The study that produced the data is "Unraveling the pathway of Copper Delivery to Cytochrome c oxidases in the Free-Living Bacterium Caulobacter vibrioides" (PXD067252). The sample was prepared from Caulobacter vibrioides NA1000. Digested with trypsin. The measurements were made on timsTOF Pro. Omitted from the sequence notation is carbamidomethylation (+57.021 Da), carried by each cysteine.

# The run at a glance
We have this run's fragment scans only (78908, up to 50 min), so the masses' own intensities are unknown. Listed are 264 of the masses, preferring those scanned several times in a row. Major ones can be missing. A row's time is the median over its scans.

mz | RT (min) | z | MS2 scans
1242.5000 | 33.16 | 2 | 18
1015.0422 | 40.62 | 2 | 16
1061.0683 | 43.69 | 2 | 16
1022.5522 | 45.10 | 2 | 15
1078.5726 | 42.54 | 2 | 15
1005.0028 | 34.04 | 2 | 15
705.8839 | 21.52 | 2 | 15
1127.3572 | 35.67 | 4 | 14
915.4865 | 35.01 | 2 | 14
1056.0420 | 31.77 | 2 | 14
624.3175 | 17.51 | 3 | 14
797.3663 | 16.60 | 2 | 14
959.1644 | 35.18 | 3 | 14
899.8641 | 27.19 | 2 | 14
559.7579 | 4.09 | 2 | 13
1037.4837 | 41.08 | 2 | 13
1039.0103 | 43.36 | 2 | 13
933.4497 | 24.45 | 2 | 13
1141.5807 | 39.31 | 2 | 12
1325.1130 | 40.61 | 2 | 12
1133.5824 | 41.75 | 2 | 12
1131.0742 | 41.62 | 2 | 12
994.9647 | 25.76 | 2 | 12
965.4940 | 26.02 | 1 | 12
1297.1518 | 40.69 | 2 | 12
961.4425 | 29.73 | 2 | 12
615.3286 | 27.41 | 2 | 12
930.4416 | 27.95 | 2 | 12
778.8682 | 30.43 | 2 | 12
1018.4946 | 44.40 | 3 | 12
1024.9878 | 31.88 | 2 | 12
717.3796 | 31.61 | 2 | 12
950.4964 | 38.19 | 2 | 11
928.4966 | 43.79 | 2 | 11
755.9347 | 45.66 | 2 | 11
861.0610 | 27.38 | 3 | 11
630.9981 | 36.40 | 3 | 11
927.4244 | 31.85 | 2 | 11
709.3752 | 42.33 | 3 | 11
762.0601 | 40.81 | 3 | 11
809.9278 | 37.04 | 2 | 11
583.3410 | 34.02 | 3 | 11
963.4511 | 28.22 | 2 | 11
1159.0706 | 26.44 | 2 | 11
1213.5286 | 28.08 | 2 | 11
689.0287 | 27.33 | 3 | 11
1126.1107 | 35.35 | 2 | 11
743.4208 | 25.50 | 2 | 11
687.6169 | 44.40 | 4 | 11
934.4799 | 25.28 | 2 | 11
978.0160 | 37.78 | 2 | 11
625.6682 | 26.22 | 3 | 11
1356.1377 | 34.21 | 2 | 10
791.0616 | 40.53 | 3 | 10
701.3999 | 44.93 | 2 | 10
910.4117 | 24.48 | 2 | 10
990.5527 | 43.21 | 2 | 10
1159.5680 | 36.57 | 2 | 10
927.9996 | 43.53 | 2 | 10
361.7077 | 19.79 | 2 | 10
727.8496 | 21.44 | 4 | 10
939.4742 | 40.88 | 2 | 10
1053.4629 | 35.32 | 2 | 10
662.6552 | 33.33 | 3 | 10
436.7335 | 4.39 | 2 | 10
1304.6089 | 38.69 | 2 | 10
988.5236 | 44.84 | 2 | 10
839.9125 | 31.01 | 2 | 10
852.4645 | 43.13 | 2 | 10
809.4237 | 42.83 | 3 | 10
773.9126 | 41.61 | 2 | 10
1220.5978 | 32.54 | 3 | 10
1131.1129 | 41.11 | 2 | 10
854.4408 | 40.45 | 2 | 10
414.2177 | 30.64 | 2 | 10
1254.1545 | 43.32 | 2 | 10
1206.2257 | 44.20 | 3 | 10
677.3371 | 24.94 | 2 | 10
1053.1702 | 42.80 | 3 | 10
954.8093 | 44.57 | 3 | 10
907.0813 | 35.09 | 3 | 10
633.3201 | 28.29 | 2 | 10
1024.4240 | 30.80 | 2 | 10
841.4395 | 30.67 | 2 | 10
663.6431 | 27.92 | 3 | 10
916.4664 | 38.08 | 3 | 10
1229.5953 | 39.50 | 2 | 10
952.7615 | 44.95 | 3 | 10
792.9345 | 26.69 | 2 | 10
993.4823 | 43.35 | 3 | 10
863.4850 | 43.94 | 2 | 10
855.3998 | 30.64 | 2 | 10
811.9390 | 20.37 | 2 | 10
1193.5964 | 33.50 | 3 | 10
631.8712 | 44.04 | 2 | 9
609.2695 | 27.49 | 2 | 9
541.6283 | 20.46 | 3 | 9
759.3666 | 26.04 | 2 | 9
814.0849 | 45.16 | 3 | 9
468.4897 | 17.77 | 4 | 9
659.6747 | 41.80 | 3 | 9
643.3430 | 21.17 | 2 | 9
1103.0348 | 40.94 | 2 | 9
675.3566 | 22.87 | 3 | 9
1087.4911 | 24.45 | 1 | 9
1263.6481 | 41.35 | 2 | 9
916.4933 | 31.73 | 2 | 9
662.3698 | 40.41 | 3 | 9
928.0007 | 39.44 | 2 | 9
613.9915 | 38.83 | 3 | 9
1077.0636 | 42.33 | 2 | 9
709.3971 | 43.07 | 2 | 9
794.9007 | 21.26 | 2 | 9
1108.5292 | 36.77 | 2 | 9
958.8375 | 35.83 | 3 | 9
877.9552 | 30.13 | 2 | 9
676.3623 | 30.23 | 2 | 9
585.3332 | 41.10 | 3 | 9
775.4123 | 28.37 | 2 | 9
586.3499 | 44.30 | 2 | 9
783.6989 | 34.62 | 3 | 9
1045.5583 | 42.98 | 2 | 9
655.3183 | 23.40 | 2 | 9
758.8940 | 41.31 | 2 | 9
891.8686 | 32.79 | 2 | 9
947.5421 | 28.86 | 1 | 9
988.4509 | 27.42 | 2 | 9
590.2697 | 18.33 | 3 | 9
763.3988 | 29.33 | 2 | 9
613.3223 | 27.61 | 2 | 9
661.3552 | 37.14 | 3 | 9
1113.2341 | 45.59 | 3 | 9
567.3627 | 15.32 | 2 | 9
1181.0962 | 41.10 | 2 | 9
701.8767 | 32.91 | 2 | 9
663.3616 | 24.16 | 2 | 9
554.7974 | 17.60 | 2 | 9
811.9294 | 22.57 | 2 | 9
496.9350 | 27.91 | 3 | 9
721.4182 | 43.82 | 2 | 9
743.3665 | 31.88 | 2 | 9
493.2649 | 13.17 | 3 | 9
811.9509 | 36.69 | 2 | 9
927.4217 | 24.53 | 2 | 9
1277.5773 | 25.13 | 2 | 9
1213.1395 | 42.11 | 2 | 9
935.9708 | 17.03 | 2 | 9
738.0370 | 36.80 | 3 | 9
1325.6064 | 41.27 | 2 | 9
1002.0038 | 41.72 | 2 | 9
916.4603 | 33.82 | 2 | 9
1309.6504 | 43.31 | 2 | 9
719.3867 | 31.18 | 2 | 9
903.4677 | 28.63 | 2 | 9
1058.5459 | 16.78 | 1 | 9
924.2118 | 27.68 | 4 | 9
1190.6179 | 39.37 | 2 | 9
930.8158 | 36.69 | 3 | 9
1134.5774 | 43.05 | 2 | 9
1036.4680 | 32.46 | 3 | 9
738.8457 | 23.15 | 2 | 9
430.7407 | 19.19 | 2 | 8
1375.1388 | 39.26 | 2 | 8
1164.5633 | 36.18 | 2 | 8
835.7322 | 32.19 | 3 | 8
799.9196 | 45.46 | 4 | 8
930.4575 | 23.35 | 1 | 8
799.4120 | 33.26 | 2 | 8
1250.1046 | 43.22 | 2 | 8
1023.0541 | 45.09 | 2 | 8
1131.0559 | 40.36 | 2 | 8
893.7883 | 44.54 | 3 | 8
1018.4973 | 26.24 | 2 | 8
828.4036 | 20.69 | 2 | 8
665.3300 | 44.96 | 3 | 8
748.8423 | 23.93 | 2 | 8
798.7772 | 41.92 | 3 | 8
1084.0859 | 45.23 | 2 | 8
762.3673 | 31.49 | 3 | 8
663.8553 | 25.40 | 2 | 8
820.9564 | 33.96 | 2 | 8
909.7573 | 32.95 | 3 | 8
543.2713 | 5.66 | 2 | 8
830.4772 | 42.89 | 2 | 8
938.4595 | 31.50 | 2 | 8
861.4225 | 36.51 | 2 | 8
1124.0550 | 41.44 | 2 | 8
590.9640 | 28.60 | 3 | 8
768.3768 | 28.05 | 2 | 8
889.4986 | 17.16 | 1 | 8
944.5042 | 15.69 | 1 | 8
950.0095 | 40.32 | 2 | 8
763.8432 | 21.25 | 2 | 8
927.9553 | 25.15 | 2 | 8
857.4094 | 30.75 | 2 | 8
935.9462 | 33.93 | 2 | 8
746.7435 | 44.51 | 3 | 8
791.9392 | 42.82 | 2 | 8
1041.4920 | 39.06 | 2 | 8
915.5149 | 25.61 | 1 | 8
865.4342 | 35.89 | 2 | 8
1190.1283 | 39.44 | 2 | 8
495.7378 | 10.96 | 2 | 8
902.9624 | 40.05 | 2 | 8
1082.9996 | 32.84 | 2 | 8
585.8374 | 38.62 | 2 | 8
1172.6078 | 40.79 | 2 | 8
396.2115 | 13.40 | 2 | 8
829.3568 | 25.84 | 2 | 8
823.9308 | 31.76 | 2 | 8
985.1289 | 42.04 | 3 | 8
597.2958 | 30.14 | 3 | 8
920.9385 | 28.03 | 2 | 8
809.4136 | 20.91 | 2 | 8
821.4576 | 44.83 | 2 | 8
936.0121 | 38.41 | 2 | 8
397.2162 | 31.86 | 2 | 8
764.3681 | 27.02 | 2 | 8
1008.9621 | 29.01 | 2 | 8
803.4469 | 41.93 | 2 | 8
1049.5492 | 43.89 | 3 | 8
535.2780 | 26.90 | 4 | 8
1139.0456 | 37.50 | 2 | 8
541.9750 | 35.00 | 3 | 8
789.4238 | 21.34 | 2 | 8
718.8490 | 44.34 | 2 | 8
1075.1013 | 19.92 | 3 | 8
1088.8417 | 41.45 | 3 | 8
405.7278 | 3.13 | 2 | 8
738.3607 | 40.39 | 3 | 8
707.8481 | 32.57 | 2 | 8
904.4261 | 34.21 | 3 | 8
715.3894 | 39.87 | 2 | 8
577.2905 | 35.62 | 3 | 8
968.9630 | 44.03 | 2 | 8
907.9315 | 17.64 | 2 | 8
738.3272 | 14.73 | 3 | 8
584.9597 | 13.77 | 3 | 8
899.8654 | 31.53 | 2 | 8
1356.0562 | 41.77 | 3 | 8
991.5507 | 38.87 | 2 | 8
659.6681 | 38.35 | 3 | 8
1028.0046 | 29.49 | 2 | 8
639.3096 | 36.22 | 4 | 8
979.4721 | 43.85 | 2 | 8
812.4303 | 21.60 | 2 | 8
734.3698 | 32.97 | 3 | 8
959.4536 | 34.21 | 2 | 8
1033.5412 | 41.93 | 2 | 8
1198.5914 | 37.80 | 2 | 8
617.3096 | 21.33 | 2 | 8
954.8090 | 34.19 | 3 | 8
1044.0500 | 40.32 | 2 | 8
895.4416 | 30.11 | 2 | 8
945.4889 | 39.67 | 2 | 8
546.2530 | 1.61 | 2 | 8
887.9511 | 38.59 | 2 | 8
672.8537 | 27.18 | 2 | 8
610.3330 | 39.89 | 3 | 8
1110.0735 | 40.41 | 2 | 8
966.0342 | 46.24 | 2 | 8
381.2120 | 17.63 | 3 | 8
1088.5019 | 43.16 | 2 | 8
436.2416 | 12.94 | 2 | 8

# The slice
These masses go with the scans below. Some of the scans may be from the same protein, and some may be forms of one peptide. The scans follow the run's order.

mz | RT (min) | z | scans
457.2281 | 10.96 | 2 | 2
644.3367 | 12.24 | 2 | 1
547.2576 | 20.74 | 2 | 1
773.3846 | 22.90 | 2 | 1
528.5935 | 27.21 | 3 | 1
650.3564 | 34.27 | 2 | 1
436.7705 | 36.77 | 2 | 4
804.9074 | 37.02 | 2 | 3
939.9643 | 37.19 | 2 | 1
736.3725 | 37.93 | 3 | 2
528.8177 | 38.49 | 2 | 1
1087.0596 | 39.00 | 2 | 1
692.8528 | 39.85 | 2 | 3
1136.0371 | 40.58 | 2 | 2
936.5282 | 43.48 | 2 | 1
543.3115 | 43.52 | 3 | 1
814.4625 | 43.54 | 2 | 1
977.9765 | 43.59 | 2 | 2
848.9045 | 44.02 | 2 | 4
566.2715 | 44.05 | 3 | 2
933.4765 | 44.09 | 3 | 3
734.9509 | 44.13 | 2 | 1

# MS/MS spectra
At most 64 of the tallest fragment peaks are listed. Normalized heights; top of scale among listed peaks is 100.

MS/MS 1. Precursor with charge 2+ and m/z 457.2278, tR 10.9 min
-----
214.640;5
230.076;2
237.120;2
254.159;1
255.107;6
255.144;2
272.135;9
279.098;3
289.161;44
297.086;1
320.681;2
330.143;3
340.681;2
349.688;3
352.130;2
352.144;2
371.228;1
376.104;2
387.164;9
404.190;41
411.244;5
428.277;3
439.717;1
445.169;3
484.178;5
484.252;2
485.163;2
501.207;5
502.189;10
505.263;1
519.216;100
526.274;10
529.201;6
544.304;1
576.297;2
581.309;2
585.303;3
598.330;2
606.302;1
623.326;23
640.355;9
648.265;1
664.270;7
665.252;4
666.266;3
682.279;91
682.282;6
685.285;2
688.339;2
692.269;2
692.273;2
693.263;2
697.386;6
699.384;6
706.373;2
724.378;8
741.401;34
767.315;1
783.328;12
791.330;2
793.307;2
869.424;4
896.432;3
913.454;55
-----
Peak labels: 254.16 y2-18; 255.14 y2-17; 320.68 y5(2+); 411.24 y3-17; 428.28 y3; 526.27 y4-17; 623.33 y5-17; 640.36 y5; 724.38 y6-17; 741.40 y6; 913.45 precursor
Ranking:
1. GDTPDRPR - probable, 90%
Source protein: Cation/multidrug efflux pump, AcrB family (acrB3, A0A0H3C7I8)
Probable co-eluting peptide: ETYDDNR (2+, m/z 456.69): 289.16 y2; 404.19 y3; 519.22 y4; 682.28 y5; 783.33 y6

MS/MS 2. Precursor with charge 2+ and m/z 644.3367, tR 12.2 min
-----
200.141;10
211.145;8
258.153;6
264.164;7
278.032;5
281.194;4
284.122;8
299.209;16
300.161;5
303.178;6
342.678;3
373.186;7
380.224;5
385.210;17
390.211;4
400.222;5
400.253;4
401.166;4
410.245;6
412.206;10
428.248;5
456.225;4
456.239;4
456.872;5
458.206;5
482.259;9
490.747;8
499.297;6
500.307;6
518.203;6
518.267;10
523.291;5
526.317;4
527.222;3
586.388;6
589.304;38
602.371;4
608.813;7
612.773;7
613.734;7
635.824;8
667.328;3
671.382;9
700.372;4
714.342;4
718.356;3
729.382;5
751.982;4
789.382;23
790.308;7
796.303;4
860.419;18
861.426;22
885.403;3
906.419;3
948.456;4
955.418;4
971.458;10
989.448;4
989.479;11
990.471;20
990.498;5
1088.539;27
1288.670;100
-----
Peak labels: 200.14 b2; 281.19 b3-18; 299.21 b3; 303.18 y2; 373.19 y3-17; 390.21 y3; 400.25 a4; 401.17 internal-EAAE; 410.25 b4-18; 428.25 b4; 482.26 b5-17; 499.30 b5; 518.27 y4; 589.30 y5; 608.81 y11(2+); 635.82 precursor-17(2+); 718.36 y6; 789.38 y7; 860.42 y8; 971.46 y9-18; 989.48 y9; 1088.54 y10
Ranking:
1. AKVEAAEAQSQR - confident, 99%
Source protein: Methyl-accepting chemotaxis protein (CCNA_00538, A0A0H3C5P6)

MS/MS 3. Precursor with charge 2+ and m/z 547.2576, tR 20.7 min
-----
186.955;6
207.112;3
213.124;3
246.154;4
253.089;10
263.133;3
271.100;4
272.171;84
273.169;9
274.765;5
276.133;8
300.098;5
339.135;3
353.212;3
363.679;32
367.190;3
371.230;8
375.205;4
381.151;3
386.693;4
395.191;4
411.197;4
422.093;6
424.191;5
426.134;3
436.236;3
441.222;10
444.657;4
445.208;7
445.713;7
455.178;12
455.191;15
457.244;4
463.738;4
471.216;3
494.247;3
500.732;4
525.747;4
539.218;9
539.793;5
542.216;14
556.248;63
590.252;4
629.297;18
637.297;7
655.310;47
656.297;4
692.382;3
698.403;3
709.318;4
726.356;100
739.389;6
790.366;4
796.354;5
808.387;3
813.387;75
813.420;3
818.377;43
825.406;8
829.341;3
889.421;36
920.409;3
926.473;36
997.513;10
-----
Peak labels: 276.13 b3; 424.19 y3-17; 441.22 y3; 445.21 y7(2+); 445.71 y7(2+) iso1; 539.22 y4-17; 556.25 y4; 637.30 y5-18; 655.31 y5; 790.37 b7; 818.38 y6; 889.42 y7
Ranking:
1. GFAYVDHER - confident, 99%
Source protein: RiboL-PSP-HEPN domain-containing protein (CCNA_01785, A0A0H3C941)

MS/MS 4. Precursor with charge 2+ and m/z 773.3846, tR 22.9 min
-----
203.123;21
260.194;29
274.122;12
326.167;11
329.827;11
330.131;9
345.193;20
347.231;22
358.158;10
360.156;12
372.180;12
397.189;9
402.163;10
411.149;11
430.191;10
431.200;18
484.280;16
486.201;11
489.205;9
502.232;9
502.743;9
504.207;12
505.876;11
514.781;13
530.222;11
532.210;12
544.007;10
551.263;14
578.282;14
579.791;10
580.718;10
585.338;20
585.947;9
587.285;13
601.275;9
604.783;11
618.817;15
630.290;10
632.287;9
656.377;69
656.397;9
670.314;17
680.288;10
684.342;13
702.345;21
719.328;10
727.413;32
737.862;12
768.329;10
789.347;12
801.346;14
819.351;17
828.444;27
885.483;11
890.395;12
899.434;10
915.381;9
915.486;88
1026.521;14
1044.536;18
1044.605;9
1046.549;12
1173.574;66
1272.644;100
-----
Peak labels: 260.19 y2; 274.12 b3; 347.23 y3; 358.16 internal-VEE; 360.16 internal-MVE; 484.28 y4; 489.21 internal-MVEE; 502.23 b5; 578.28 y11-18(2+); 587.29 y11(2+); 702.35 y13(2+); 737.86 y14(2+); 915.49 y9; 1026.52 y10-18; 1044.54 y10; 1173.57 y11; 1272.64 y12
Ranking:
1. AAMVEETTAASHSLK - confident, 99%
Source protein: Methyl-accepting chemotaxis protein (CCNA_00538, A0A0H3C5P6)

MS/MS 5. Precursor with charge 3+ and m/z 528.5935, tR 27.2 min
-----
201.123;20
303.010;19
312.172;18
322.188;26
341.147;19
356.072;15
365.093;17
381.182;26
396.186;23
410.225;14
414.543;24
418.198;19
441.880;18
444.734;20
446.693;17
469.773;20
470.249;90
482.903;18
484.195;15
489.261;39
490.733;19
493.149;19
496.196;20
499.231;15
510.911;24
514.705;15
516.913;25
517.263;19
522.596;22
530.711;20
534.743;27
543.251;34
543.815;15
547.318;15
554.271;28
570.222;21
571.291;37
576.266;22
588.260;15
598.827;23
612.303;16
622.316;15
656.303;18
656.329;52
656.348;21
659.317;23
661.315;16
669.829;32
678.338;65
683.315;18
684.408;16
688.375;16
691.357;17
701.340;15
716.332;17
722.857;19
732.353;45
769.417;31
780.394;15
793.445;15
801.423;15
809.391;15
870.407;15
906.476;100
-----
Peak labels: 201.12 a2; 322.19 internal-AHL; 414.54 y10(3+); 444.73 y7-18(2+); 470.25 y4; 489.26 y8(2+); 522.60 precursor-18(3+); 656.33 y5; 669.83 y11-17(2+); 678.34 y11(2+); 769.42 y6; 906.48 y7
Ranking:
1. EVNTYAHLWHASR - confident, 99%
Source protein: RiboL-PSP-HEPN domain-containing protein (CCNA_01785, A0A0H3C941)

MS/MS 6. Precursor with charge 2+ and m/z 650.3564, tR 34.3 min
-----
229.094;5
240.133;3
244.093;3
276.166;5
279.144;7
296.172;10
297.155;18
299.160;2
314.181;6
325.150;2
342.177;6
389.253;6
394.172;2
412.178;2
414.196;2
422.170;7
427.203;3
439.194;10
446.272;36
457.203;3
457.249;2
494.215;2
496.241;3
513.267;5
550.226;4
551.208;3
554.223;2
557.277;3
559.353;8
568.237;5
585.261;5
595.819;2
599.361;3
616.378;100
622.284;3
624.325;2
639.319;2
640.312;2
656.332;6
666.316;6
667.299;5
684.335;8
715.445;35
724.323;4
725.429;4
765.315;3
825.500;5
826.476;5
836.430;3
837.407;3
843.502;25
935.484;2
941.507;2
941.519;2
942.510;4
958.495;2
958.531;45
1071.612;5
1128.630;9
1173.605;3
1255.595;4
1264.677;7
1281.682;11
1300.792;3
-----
Peak labels: 229.09 b3; 244.09 internal-DQ; 276.17 y2; 314.18 a4; 325.15 b4-17; 342.18 b4; 389.25 y3; 414.20 internal-GIDQ; 439.19 b5-18; 446.27 y4; 457.20 b5; 559.35 y5; 568.24 b6-17; 585.26 b6; 616.38 y6; 656.33 a7; 666.32 b7-18; 667.30 b7-17; 684.34 b7; 715.45 y7; 724.32 b8-17; 825.50 y8-18; 826.48 y8-17; 836.43 b9-18; 837.41 b9-17; 843.50 y8; 941.51 y9-17; 958.53 y9; 1071.61 y10; 1128.63 y11
Ranking:
1. GNGIDQVGIGLTR - confident, 99%
Source protein: Cation/multidrug efflux pump, AcrB family (acrB3, A0A0H3C7I8)

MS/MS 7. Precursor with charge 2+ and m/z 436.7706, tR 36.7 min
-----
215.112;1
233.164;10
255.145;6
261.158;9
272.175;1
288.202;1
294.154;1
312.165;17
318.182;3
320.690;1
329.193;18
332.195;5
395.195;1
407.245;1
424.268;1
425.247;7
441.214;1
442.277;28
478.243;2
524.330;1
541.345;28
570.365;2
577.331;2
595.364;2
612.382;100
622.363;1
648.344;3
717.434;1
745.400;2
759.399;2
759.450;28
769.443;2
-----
Peak labels: 233.16 a2; 255.15 y2-17; 261.16 b2; 272.18 y2; 312.17 y3-17; 318.18 internal-FAV; 329.19 y3; 332.20 b3; 424.27 y4-18; 425.25 y4-17; 442.28 y4; 541.35 y5; 612.38 y6; 759.45 y7
Ranking:
1. LFAVLGPR - confident, 99%
Source protein: Large ribosomal subunit protein bL17 (rplQ, B8H4G0)

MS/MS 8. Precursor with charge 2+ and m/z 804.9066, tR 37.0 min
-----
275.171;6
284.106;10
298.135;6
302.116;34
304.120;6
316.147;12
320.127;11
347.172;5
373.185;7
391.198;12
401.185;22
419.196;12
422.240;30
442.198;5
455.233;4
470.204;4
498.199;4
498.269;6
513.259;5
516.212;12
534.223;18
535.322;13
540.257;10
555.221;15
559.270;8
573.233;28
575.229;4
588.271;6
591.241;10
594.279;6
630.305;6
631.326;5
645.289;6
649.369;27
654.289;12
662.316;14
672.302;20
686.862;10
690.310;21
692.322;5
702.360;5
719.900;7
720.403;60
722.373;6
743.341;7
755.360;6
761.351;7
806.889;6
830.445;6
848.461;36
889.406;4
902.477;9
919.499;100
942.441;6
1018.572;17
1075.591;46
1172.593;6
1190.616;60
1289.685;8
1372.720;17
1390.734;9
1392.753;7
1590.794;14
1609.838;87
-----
Peak labels: 275.17 y3; 302.12 b3-18; 316.15 internal-TVD; 320.13 b3; 391.20 a4; 401.19 b4-18; 419.20 b4; 422.24 y4; 516.21 b5-18; 534.22 b5; 535.32 y5; 573.23 b6-18; 591.24 b6; 649.37 y6; 662.32 a7; 672.30 b7-18; 686.86 y14-18(2+); 690.31 b7; 720.40 y7; 743.34 b8-18; 761.35 b8; 848.46 y8; 889.41 b9; 902.48 y9-17; 919.50 y9; 942.44 b10-18; 1018.57 y10; 1075.59 y11; 1190.62 y12; 1289.69 y13; 1372.72 y14-18; 1390.73 y14
Ranking:
1. MSTVDGVAQANLFGAK - confident, 99%
Source protein: Cation/multidrug efflux pump, AcrB family (acrB3, A0A0H3C7I8)

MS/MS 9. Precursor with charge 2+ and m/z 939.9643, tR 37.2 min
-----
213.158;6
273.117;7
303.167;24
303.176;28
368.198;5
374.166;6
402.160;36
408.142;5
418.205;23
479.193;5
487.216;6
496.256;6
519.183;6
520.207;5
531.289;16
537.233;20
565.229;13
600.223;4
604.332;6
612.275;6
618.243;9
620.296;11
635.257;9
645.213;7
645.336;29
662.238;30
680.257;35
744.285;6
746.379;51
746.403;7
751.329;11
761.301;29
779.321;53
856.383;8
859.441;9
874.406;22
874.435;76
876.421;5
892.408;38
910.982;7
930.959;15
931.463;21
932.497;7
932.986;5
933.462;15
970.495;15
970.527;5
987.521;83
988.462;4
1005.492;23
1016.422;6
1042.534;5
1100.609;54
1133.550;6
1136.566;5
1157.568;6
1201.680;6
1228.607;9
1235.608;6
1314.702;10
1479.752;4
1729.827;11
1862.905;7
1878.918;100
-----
Peak labels: 213.16 internal-VI; 273.12 b3; 303.18 y2; 374.17 a4; 402.16 b4; 408.14 internal-EYD; 418.21 y3; 531.29 y4; 537.23 a5; 565.23 b5; 645.34 y5; 662.24 b6-18; 680.26 b6; 746.38 y6; 751.33 a7; 761.30 b7-18; 779.32 b7; 874.41 b8-18; 874.44 y7; 892.41 b8; 930.96 precursor-18(2+); 931.46 precursor-18(2+) iso1; 970.50 y8-17; 987.52 y8; 988.46 b9-17; 1005.49 b9; 1100.61 y9; 1133.55 b10; 1314.70 y11; 1878.92 precursor
Ranking:
1. SGQEYDVILQTNLDQR - confident, 99%
Source protein: Cation/multidrug efflux pump, AcrB family (acrB3, A0A0H3C7I8)

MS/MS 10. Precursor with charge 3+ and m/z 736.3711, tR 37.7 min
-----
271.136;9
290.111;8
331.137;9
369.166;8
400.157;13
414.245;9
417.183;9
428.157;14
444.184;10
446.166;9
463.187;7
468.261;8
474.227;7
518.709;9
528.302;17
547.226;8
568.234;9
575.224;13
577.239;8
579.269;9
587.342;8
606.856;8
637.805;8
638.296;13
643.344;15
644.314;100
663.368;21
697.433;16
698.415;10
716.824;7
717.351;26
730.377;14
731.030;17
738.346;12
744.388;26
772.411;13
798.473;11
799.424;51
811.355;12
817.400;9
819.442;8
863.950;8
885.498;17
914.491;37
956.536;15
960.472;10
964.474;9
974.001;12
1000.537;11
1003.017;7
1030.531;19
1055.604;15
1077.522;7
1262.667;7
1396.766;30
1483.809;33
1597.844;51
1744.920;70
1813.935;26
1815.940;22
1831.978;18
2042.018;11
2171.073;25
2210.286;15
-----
Peak labels: 446.17 b5-17; 463.19 b5; 528.30 y9(2+); 644.31 y5; 663.37 y12(2+); 730.38 precursor-18(3+); 772.41 y6; 799.42 y15(2+); 863.95 y16-18(2+); 885.50 y7; 956.54 y8; 964.47 y18-18(2+); 1030.53 y20(2+); 1055.60 y9; 1396.77 y13; 1483.81 y14; 1597.84 y15; 1744.92 y16; 1813.94 y17-18; 1831.98 y17; 2042.02 y20-18
Ranking:
1. FGGNSFNSANGVVALKPWGER - confident, 99%
Source protein: Cation/multidrug efflux pump, AcrB family (acrB3, A0A0H3C7I8)

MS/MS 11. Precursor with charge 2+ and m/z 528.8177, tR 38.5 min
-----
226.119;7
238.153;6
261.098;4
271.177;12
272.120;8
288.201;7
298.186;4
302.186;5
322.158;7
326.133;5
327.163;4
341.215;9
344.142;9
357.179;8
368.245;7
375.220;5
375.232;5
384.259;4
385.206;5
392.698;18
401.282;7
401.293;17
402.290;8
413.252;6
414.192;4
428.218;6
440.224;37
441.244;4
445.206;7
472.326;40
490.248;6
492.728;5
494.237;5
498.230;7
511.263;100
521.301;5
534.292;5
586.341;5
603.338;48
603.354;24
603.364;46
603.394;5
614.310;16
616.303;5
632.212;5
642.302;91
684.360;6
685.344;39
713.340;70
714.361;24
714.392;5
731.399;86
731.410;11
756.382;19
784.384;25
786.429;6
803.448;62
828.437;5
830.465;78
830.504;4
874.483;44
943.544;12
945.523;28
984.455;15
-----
Peak labels: 357.18 internal-QID; 375.22 y3; 490.25 y4; 603.34 y5; 714.36 y6-17; 731.40 y6; 830.47 y7; 943.54 y8
Ranking:
1. LLVQIDLDK - confident, 99%
Source protein: Cation/multidrug efflux pump, AcrB family (acrB3, A0A0H3C7I8)
Probable co-eluting peptide: RAPDAMAAAEMALIR (3+, m/z 529.61): 288.20 y2; 440.22 b4; 472.33 y4; 511.26 b5; 603.36 y5; 642.30 b6; 713.34 b7; 803.45 y7; 874.48 y8; 945.52 y9; 984.46 b10

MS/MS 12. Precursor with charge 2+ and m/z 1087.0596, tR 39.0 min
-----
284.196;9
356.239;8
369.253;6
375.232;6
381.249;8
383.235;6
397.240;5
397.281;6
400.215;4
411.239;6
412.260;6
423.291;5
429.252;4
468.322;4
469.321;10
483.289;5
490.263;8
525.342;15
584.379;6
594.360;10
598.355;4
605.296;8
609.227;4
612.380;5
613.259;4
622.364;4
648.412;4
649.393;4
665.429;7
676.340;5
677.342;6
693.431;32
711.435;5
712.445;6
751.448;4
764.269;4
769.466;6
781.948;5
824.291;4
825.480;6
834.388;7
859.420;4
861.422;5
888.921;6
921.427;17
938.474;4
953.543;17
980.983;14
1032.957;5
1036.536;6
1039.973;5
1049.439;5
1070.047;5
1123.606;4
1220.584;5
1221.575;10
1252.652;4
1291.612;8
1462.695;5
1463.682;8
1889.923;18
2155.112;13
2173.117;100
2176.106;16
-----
Peak labels: 284.20 b3; 369.25 internal-IALA; 375.23 y3; 397.28 b4; 468.32 b5; 490.26 y4; 525.34 b6; 584.38 a7; 594.36 b7-18; 605.30 y5; 612.38 b7; 693.43 b8-18; 711.44 b8; 825.48 b10; 834.39 y8; 888.92 y20(2+); 921.43 y9; 953.54 b12; 980.98 y22(2+); 1220.58 y12; 1291.61 y13; 1462.70 y16; 1889.92 y21; 2173.12 precursor
Ranking:
1. VIALAGSVGGGAGEISSAADDLSR - confident, 99%
Source protein: Methyl-accepting chemotaxis protein (CCNA_00538, A0A0H3C5P6)

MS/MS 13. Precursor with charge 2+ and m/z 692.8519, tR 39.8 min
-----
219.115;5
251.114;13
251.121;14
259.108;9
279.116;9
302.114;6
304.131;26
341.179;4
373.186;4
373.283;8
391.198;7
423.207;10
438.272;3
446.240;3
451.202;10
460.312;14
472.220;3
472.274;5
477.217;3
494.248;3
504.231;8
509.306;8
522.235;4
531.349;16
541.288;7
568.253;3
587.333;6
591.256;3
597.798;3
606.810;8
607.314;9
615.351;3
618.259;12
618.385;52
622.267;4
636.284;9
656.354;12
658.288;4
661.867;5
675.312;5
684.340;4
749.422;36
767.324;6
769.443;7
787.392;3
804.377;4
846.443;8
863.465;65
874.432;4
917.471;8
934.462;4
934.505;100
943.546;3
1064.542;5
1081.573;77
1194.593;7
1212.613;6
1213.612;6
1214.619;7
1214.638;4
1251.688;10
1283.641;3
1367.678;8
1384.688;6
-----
Peak labels: 219.12 internal-FA; 251.12 internal-MF-28; 279.12 internal-MF; 304.13 b3; 373.28 y3; 423.21 a4; 451.20 b4; 460.31 y4; 504.23 b5-18; 522.24 b5; 531.35 y5; 541.29 y10(2+); 597.80 y11-18(2+); 606.81 y11(2+); 607.31 y11(2+) iso1; 618.39 y6; 636.28 b6; 684.34 precursor-17(2+); 749.42 y7; 767.32 b7; 846.44 y8-17; 863.47 y8; 917.47 y9-17; 934.51 y9; 1064.54 y10-17; 1081.57 y10; 1194.59 y11-18; 1212.61 y11; 1213.61 y11 iso1; 1214.62 y11 iso2; 1283.64 y12
Ranking:
1. TAMFANMSASLIK - confident, 99%
Source protein: Large ribosomal subunit protein bL17 (rplQ, B8H4G0)

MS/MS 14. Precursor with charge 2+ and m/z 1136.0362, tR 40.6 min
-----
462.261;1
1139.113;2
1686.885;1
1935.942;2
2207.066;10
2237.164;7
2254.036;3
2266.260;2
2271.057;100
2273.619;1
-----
Peak labels: 462.26 y4; 1935.94 y17; 2271.06 precursor
Ranking:
1. YGDNAPM(ox)AVIEFVDRDVSEK - possible, 60%
2. other - possible, 40%
Source protein: Large ribosomal subunit protein bL17 (rplQ, B8H4G0), if the peptide is right

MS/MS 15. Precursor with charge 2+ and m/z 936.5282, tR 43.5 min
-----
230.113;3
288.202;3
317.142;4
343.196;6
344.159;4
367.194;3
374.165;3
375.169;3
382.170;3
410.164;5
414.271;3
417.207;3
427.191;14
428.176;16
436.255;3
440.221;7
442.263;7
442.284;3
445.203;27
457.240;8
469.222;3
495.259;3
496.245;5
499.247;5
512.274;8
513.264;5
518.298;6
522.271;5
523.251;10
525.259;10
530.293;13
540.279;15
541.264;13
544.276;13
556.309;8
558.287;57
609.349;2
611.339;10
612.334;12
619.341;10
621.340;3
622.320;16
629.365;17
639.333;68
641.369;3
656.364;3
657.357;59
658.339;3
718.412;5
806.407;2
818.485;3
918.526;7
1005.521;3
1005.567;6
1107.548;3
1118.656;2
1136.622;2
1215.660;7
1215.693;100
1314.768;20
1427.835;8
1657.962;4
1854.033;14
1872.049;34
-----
Peak labels: 230.11 internal-TGA; 288.20 y2; 317.14 b3; 343.20 internal-TGAI; 344.16 internal-NTGA; 374.17 b4; 417.21 a5; 427.19 b5-18; 428.18 b5-17; 445.20 b5; 518.30 y4; 530.29 a6; 540.28 b6-18; 541.26 b6-17; 558.29 b6; 619.34 y5; 629.37 a7; 639.33 b7-18; 657.36 b7; 718.41 y6; 918.53 y8; 1005.57 y9; 1118.66 y10; 1136.62 b12-18; 1215.69 y11; 1314.77 y12; 1427.84 y13; 1872.05 precursor
Ranking:
1. TNTGAIVPLSTVVTTELR - confident, 99%
Source protein: Cation/multidrug efflux pump, AcrB family (acrB3, A0A0H3C7I8)

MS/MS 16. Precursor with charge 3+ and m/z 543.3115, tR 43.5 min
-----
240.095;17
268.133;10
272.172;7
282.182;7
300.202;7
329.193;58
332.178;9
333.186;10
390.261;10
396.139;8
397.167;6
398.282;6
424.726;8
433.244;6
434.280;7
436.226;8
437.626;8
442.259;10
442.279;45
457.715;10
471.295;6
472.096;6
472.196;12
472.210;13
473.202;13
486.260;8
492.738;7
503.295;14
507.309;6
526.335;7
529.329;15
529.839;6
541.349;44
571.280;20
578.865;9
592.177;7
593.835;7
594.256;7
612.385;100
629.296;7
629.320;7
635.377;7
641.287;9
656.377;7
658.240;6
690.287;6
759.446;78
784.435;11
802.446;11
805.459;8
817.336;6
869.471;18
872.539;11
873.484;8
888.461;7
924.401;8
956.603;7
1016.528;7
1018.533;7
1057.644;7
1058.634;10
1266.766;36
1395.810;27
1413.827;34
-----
Relative to scan 7, this peptide measures about 755.39 Da heavier. The peaks in common include that scan's y2, y3, y4, y5, y6 and y7. Moved by the same mass: that scan's b2 to 1016.53 (b9 here).
Peak labels: 272.17 y2; 329.19 y3; 442.28 y4; 472.21 b4; 529.33 y10(2+); 541.35 y5; 571.28 b5; 578.87 y11(2+); 593.84 b11(2+); 612.39 y6; 759.45 y7; 869.47 b8; 872.54 y8; 1016.53 b9; 1057.64 y10; 1395.81 y13-18; 1413.83 y13
Ranking:
1. DVEQVGKLFAVLGPR - confident, 99%
Source protein: Large ribosomal subunit protein bL17 (rplQ, B8H4G0)

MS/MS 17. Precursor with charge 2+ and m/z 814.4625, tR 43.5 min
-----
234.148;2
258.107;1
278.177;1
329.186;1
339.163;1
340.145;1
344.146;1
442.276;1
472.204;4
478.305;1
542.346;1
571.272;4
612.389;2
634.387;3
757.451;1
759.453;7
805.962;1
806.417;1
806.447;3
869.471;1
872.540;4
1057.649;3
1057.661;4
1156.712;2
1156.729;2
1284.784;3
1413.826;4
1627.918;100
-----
Same neutral mass as scan 16, in a different charge state and at about the same time. The peaks in common include scan 16's b5, b8, y4, y6, y7, y8, y10 and y13.
Peak labels: 344.15 b3; 442.28 y4; 472.20 b4; 571.27 b5; 612.39 y6; 634.39 y12-17(2+); 759.45 y7; 805.96 precursor-17(2+); 869.47 b8; 872.54 y8; 1057.65 y10; 1156.71 y11; 1284.78 y12; 1413.83 y13; 1627.92 precursor
Ranking:
1. DVEQVGKLFAVLGPR - confident, 99%
Source protein: Large ribosomal subunit protein bL17 (rplQ, B8H4G0)

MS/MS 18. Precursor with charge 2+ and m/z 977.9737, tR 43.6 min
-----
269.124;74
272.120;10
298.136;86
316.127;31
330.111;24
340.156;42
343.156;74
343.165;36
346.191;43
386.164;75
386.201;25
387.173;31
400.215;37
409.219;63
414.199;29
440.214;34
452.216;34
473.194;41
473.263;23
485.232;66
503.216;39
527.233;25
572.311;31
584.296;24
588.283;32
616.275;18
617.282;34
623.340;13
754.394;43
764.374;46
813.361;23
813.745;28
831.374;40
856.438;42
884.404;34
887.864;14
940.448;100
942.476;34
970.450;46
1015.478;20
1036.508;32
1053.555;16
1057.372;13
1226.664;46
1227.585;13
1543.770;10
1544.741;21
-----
Peak labels: 343.17 b4; 386.20 a5; 409.22 y3; 414.20 b5; 485.23 b6; 588.28 a7; 616.28 b7; 623.34 y5; 754.39 y6; 813.36 b9-18; 831.37 b9; 856.44 y16(2+); 884.40 b10-18; 940.45 y8; 1015.48 b11; 1036.51 y9-17; 1053.56 y9
Ranking:
1. AGDVAAMNTALDAMTIAYR - confident, 99%
Source protein: Methyl-accepting chemotaxis protein (CCNA_00538, A0A0H3C5P6)

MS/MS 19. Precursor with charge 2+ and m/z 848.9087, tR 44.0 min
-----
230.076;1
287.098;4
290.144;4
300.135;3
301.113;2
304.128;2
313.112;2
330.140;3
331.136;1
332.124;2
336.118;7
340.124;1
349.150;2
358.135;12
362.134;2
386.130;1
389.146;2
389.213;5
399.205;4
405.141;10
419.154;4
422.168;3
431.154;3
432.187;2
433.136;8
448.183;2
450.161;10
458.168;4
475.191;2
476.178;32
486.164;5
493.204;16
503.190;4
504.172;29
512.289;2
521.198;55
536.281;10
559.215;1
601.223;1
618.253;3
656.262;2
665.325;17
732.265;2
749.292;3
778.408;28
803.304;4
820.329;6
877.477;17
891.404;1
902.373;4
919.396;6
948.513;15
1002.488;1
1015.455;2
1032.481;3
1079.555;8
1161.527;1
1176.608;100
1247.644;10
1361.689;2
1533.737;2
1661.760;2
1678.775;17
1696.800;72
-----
Peak labels: 230.08 internal-DN; 287.10 internal-GDN; 290.14 y2; 300.14 internal-APM; 301.11 internal-DNA; 336.12 b3; 358.14 internal-GDNA; 389.21 y3; 399.21 internal-PMAV; 422.17 a4; 433.14 b4-17; 450.16 b4; 493.20 a5; 503.19 b5-18; 504.17 b5-17; 512.29 internal-PMAVI; 521.20 b5; 536.28 y4; 601.22 b6-17; 618.25 b6; 665.33 y5; 732.27 b7-17; 749.29 b7; 778.41 y6; 803.30 b8-17; 820.33 b8; 877.48 y7; 891.40 a9; 902.37 b9-17; 919.40 b9; 948.51 y8; 1015.46 b10-17; 1032.48 b10; 1079.56 y9; 1161.53 b11; 1176.61 y10; 1247.64 y11; 1361.69 y12; 1533.74 y14; 1696.80 precursor
Ranking:
1. YGDNAPMAVIEFVDR - confident, 99%
Source protein: Large ribosomal subunit protein bL17 (rplQ, B8H4G0)

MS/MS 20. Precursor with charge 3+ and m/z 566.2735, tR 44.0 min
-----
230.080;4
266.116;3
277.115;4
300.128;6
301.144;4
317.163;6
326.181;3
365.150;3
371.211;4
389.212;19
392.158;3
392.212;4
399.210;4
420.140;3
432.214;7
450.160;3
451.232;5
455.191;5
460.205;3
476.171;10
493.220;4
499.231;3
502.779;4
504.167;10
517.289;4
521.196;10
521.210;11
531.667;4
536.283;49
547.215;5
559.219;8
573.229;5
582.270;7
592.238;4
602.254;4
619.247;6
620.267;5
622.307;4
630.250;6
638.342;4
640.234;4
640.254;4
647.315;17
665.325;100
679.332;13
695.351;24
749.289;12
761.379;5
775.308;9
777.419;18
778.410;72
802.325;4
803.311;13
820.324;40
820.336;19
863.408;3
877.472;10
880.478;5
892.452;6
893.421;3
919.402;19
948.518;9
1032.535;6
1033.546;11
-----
The same neutral mass as scan 19, in a different charge state and at about the same time. The peaks in common include that scan's b8, b9, y3, y4, y5, y6, y7 and y8.
Peak labels: 277.12 internal-EF; 371.21 y3-18; 389.21 y3; 450.16 b4; 504.17 b5-17; 521.20 b5; 536.28 y4; 647.32 y5-18; 665.33 y5; 749.29 b7; 761.38 y6-17; 778.41 y6; 802.33 b8-18; 803.31 b8-17; 820.32 b8; 877.47 y7; 919.40 b9; 948.52 y8
Ranking:
1. YGDNAPMAVIEFVDR - confident, 99%
Source protein: Large ribosomal subunit protein bL17 (rplQ, B8H4G0)

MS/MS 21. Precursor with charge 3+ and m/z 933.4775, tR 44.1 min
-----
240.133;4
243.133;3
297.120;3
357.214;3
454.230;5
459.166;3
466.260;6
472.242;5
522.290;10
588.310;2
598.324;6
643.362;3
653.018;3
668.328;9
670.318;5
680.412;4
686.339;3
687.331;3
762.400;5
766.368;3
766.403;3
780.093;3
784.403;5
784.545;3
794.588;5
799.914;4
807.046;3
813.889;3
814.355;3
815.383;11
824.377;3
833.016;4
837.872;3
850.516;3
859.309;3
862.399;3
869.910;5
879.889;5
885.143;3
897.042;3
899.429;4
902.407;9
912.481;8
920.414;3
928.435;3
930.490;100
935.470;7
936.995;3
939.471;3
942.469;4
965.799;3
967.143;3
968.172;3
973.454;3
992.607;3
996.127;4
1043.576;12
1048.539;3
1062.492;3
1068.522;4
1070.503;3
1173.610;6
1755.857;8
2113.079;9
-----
Peak labels: 240.13 b3-18; 243.13 internal-LE; 357.21 b4; 454.23 b5-18; 472.24 b5; 522.29 y11(2+); 643.36 y13(2+); 668.33 b7-18; 686.34 b7; 762.40 y8; 799.91 y16(2+); 815.38 b8; 902.41 b9; 912.48 y10-18; 930.49 y10; 973.45 b10; 1043.58 y11; 1048.54 y21-17(2+); 1068.52 b11-18; 1755.86 b17; 2113.08 y21
Ranking:
1. GVTVDDVESALNAQNLELPAGSLESAAK - probable, 90%
Source protein: Cation/multidrug efflux pump, AcrB family (acrB3, A0A0H3C7I8)

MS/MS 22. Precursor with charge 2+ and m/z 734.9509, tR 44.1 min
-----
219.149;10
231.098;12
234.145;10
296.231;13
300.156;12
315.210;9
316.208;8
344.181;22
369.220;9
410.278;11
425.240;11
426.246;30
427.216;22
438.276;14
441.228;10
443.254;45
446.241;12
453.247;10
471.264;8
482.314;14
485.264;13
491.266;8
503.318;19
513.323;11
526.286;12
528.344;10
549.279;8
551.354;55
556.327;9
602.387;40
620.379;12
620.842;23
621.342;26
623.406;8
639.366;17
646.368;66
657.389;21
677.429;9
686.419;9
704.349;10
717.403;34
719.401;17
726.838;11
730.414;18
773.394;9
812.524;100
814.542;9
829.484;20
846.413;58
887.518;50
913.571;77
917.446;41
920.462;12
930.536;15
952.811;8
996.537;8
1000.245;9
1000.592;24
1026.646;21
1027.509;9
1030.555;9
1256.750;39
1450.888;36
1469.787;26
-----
Peak labels: 234.15 y2; 344.18 internal-ITE; 425.24 b4-18; 443.25 b4; 503.32 y5; 556.33 b5; 602.39 y6; 639.37 b6-18; 657.39 b6; 812.52 y8; 913.57 y9; 1026.65 y10; 1256.75 y12
Ranking:
1. VITELTPLVVGLSK - confident, 99%
Source protein: Methyl-accepting chemotaxis protein (CCNA_00538, A0A0H3C5P6)

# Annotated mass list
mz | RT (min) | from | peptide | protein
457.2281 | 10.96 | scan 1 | GDTPDRPR | acrB3
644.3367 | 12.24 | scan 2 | AKVEAAEAQSQR | Methyl-accepting chemotaxis protein (A0A0H3C5P6)
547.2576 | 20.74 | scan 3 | GFAYVDHER | RiboL-PSP-HEPN domain-containing protein (A0A0H3C941)
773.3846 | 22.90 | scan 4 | AAMVEETTAASHSLK | Methyl-accepting chemotaxis protein (A0A0H3C5P6)
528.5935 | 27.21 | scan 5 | EVNTYAHLWHASR | RiboL-PSP-HEPN domain-containing protein (A0A0H3C941)
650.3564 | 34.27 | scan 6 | GNGIDQVGIGLTR | acrB3
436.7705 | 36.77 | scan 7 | LFAVLGPR | rplQ
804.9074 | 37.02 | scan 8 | MSTVDGVAQANLFGAK | acrB3
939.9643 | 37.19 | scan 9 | SGQEYDVILQTNLDQR | acrB3
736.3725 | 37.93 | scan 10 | FGGNSFNSANGVVALKPWGER | acrB3
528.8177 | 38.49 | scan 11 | LLVQIDLDK | acrB3
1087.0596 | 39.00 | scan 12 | VIALAGSVGGGAGEISSAADDLSR | Methyl-accepting chemotaxis protein (A0A0H3C5P6)
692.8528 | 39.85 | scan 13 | TAMFANMSASLIK | rplQ
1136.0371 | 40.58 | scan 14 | YGDNAPM(ox)AVIEFVDRDVSEK (uncertain) | rplQ, if the peptide is right
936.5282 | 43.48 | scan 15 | TNTGAIVPLSTVVTTELR | acrB3
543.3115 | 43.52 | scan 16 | DVEQVGKLFAVLGPR | rplQ
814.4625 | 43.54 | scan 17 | DVEQVGKLFAVLGPR | rplQ
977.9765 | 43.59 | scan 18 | AGDVAAMNTALDAMTIAYR | Methyl-accepting chemotaxis protein (A0A0H3C5P6)
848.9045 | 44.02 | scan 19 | YGDNAPMAVIEFVDR | rplQ
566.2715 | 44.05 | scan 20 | YGDNAPMAVIEFVDR | rplQ
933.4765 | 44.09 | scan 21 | GVTVDDVESALNAQNLELPAGSLESAAK | acrB3
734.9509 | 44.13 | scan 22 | VITELTPLVVGLSK | Methyl-accepting chemotaxis protein (A0A0H3C5P6)

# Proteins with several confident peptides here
- Scans 1, 6, 8, 9, 10, 11, 15 and 21: 8 peptides of Cation/multidrug efflux pump, AcrB family (acrB3, A0A0H3C7I8). These scans cover residues 164-179, 196-223, 275-287, 606-626, 714-722, 752-767 and 780-805 of its 1047 residues.
- Scans 2, 4, 12, 18 and 22: 5 peptides of Methyl-accepting chemotaxis protein (CCNA_00538, A0A0H3C5P6). These scans cover residues 134-152, 157-182, 342-365 and 560-574 of its 598 residues.
- Scans 3 and 5: 2 peptides of RiboL-PSP-HEPN domain-containing protein (CCNA_01785, A0A0H3C941). These scans cover residues 9-30 of its 203 residues.
- Scans 7, 13, 16, 17, 19 and 20: 4 peptides of Large ribosomal subunit protein bL17 (rplQ, B8H4G0). These scans cover residues 18-30, 72-86 and 104-118 of its 137 residues. Scan 14 may belong here too.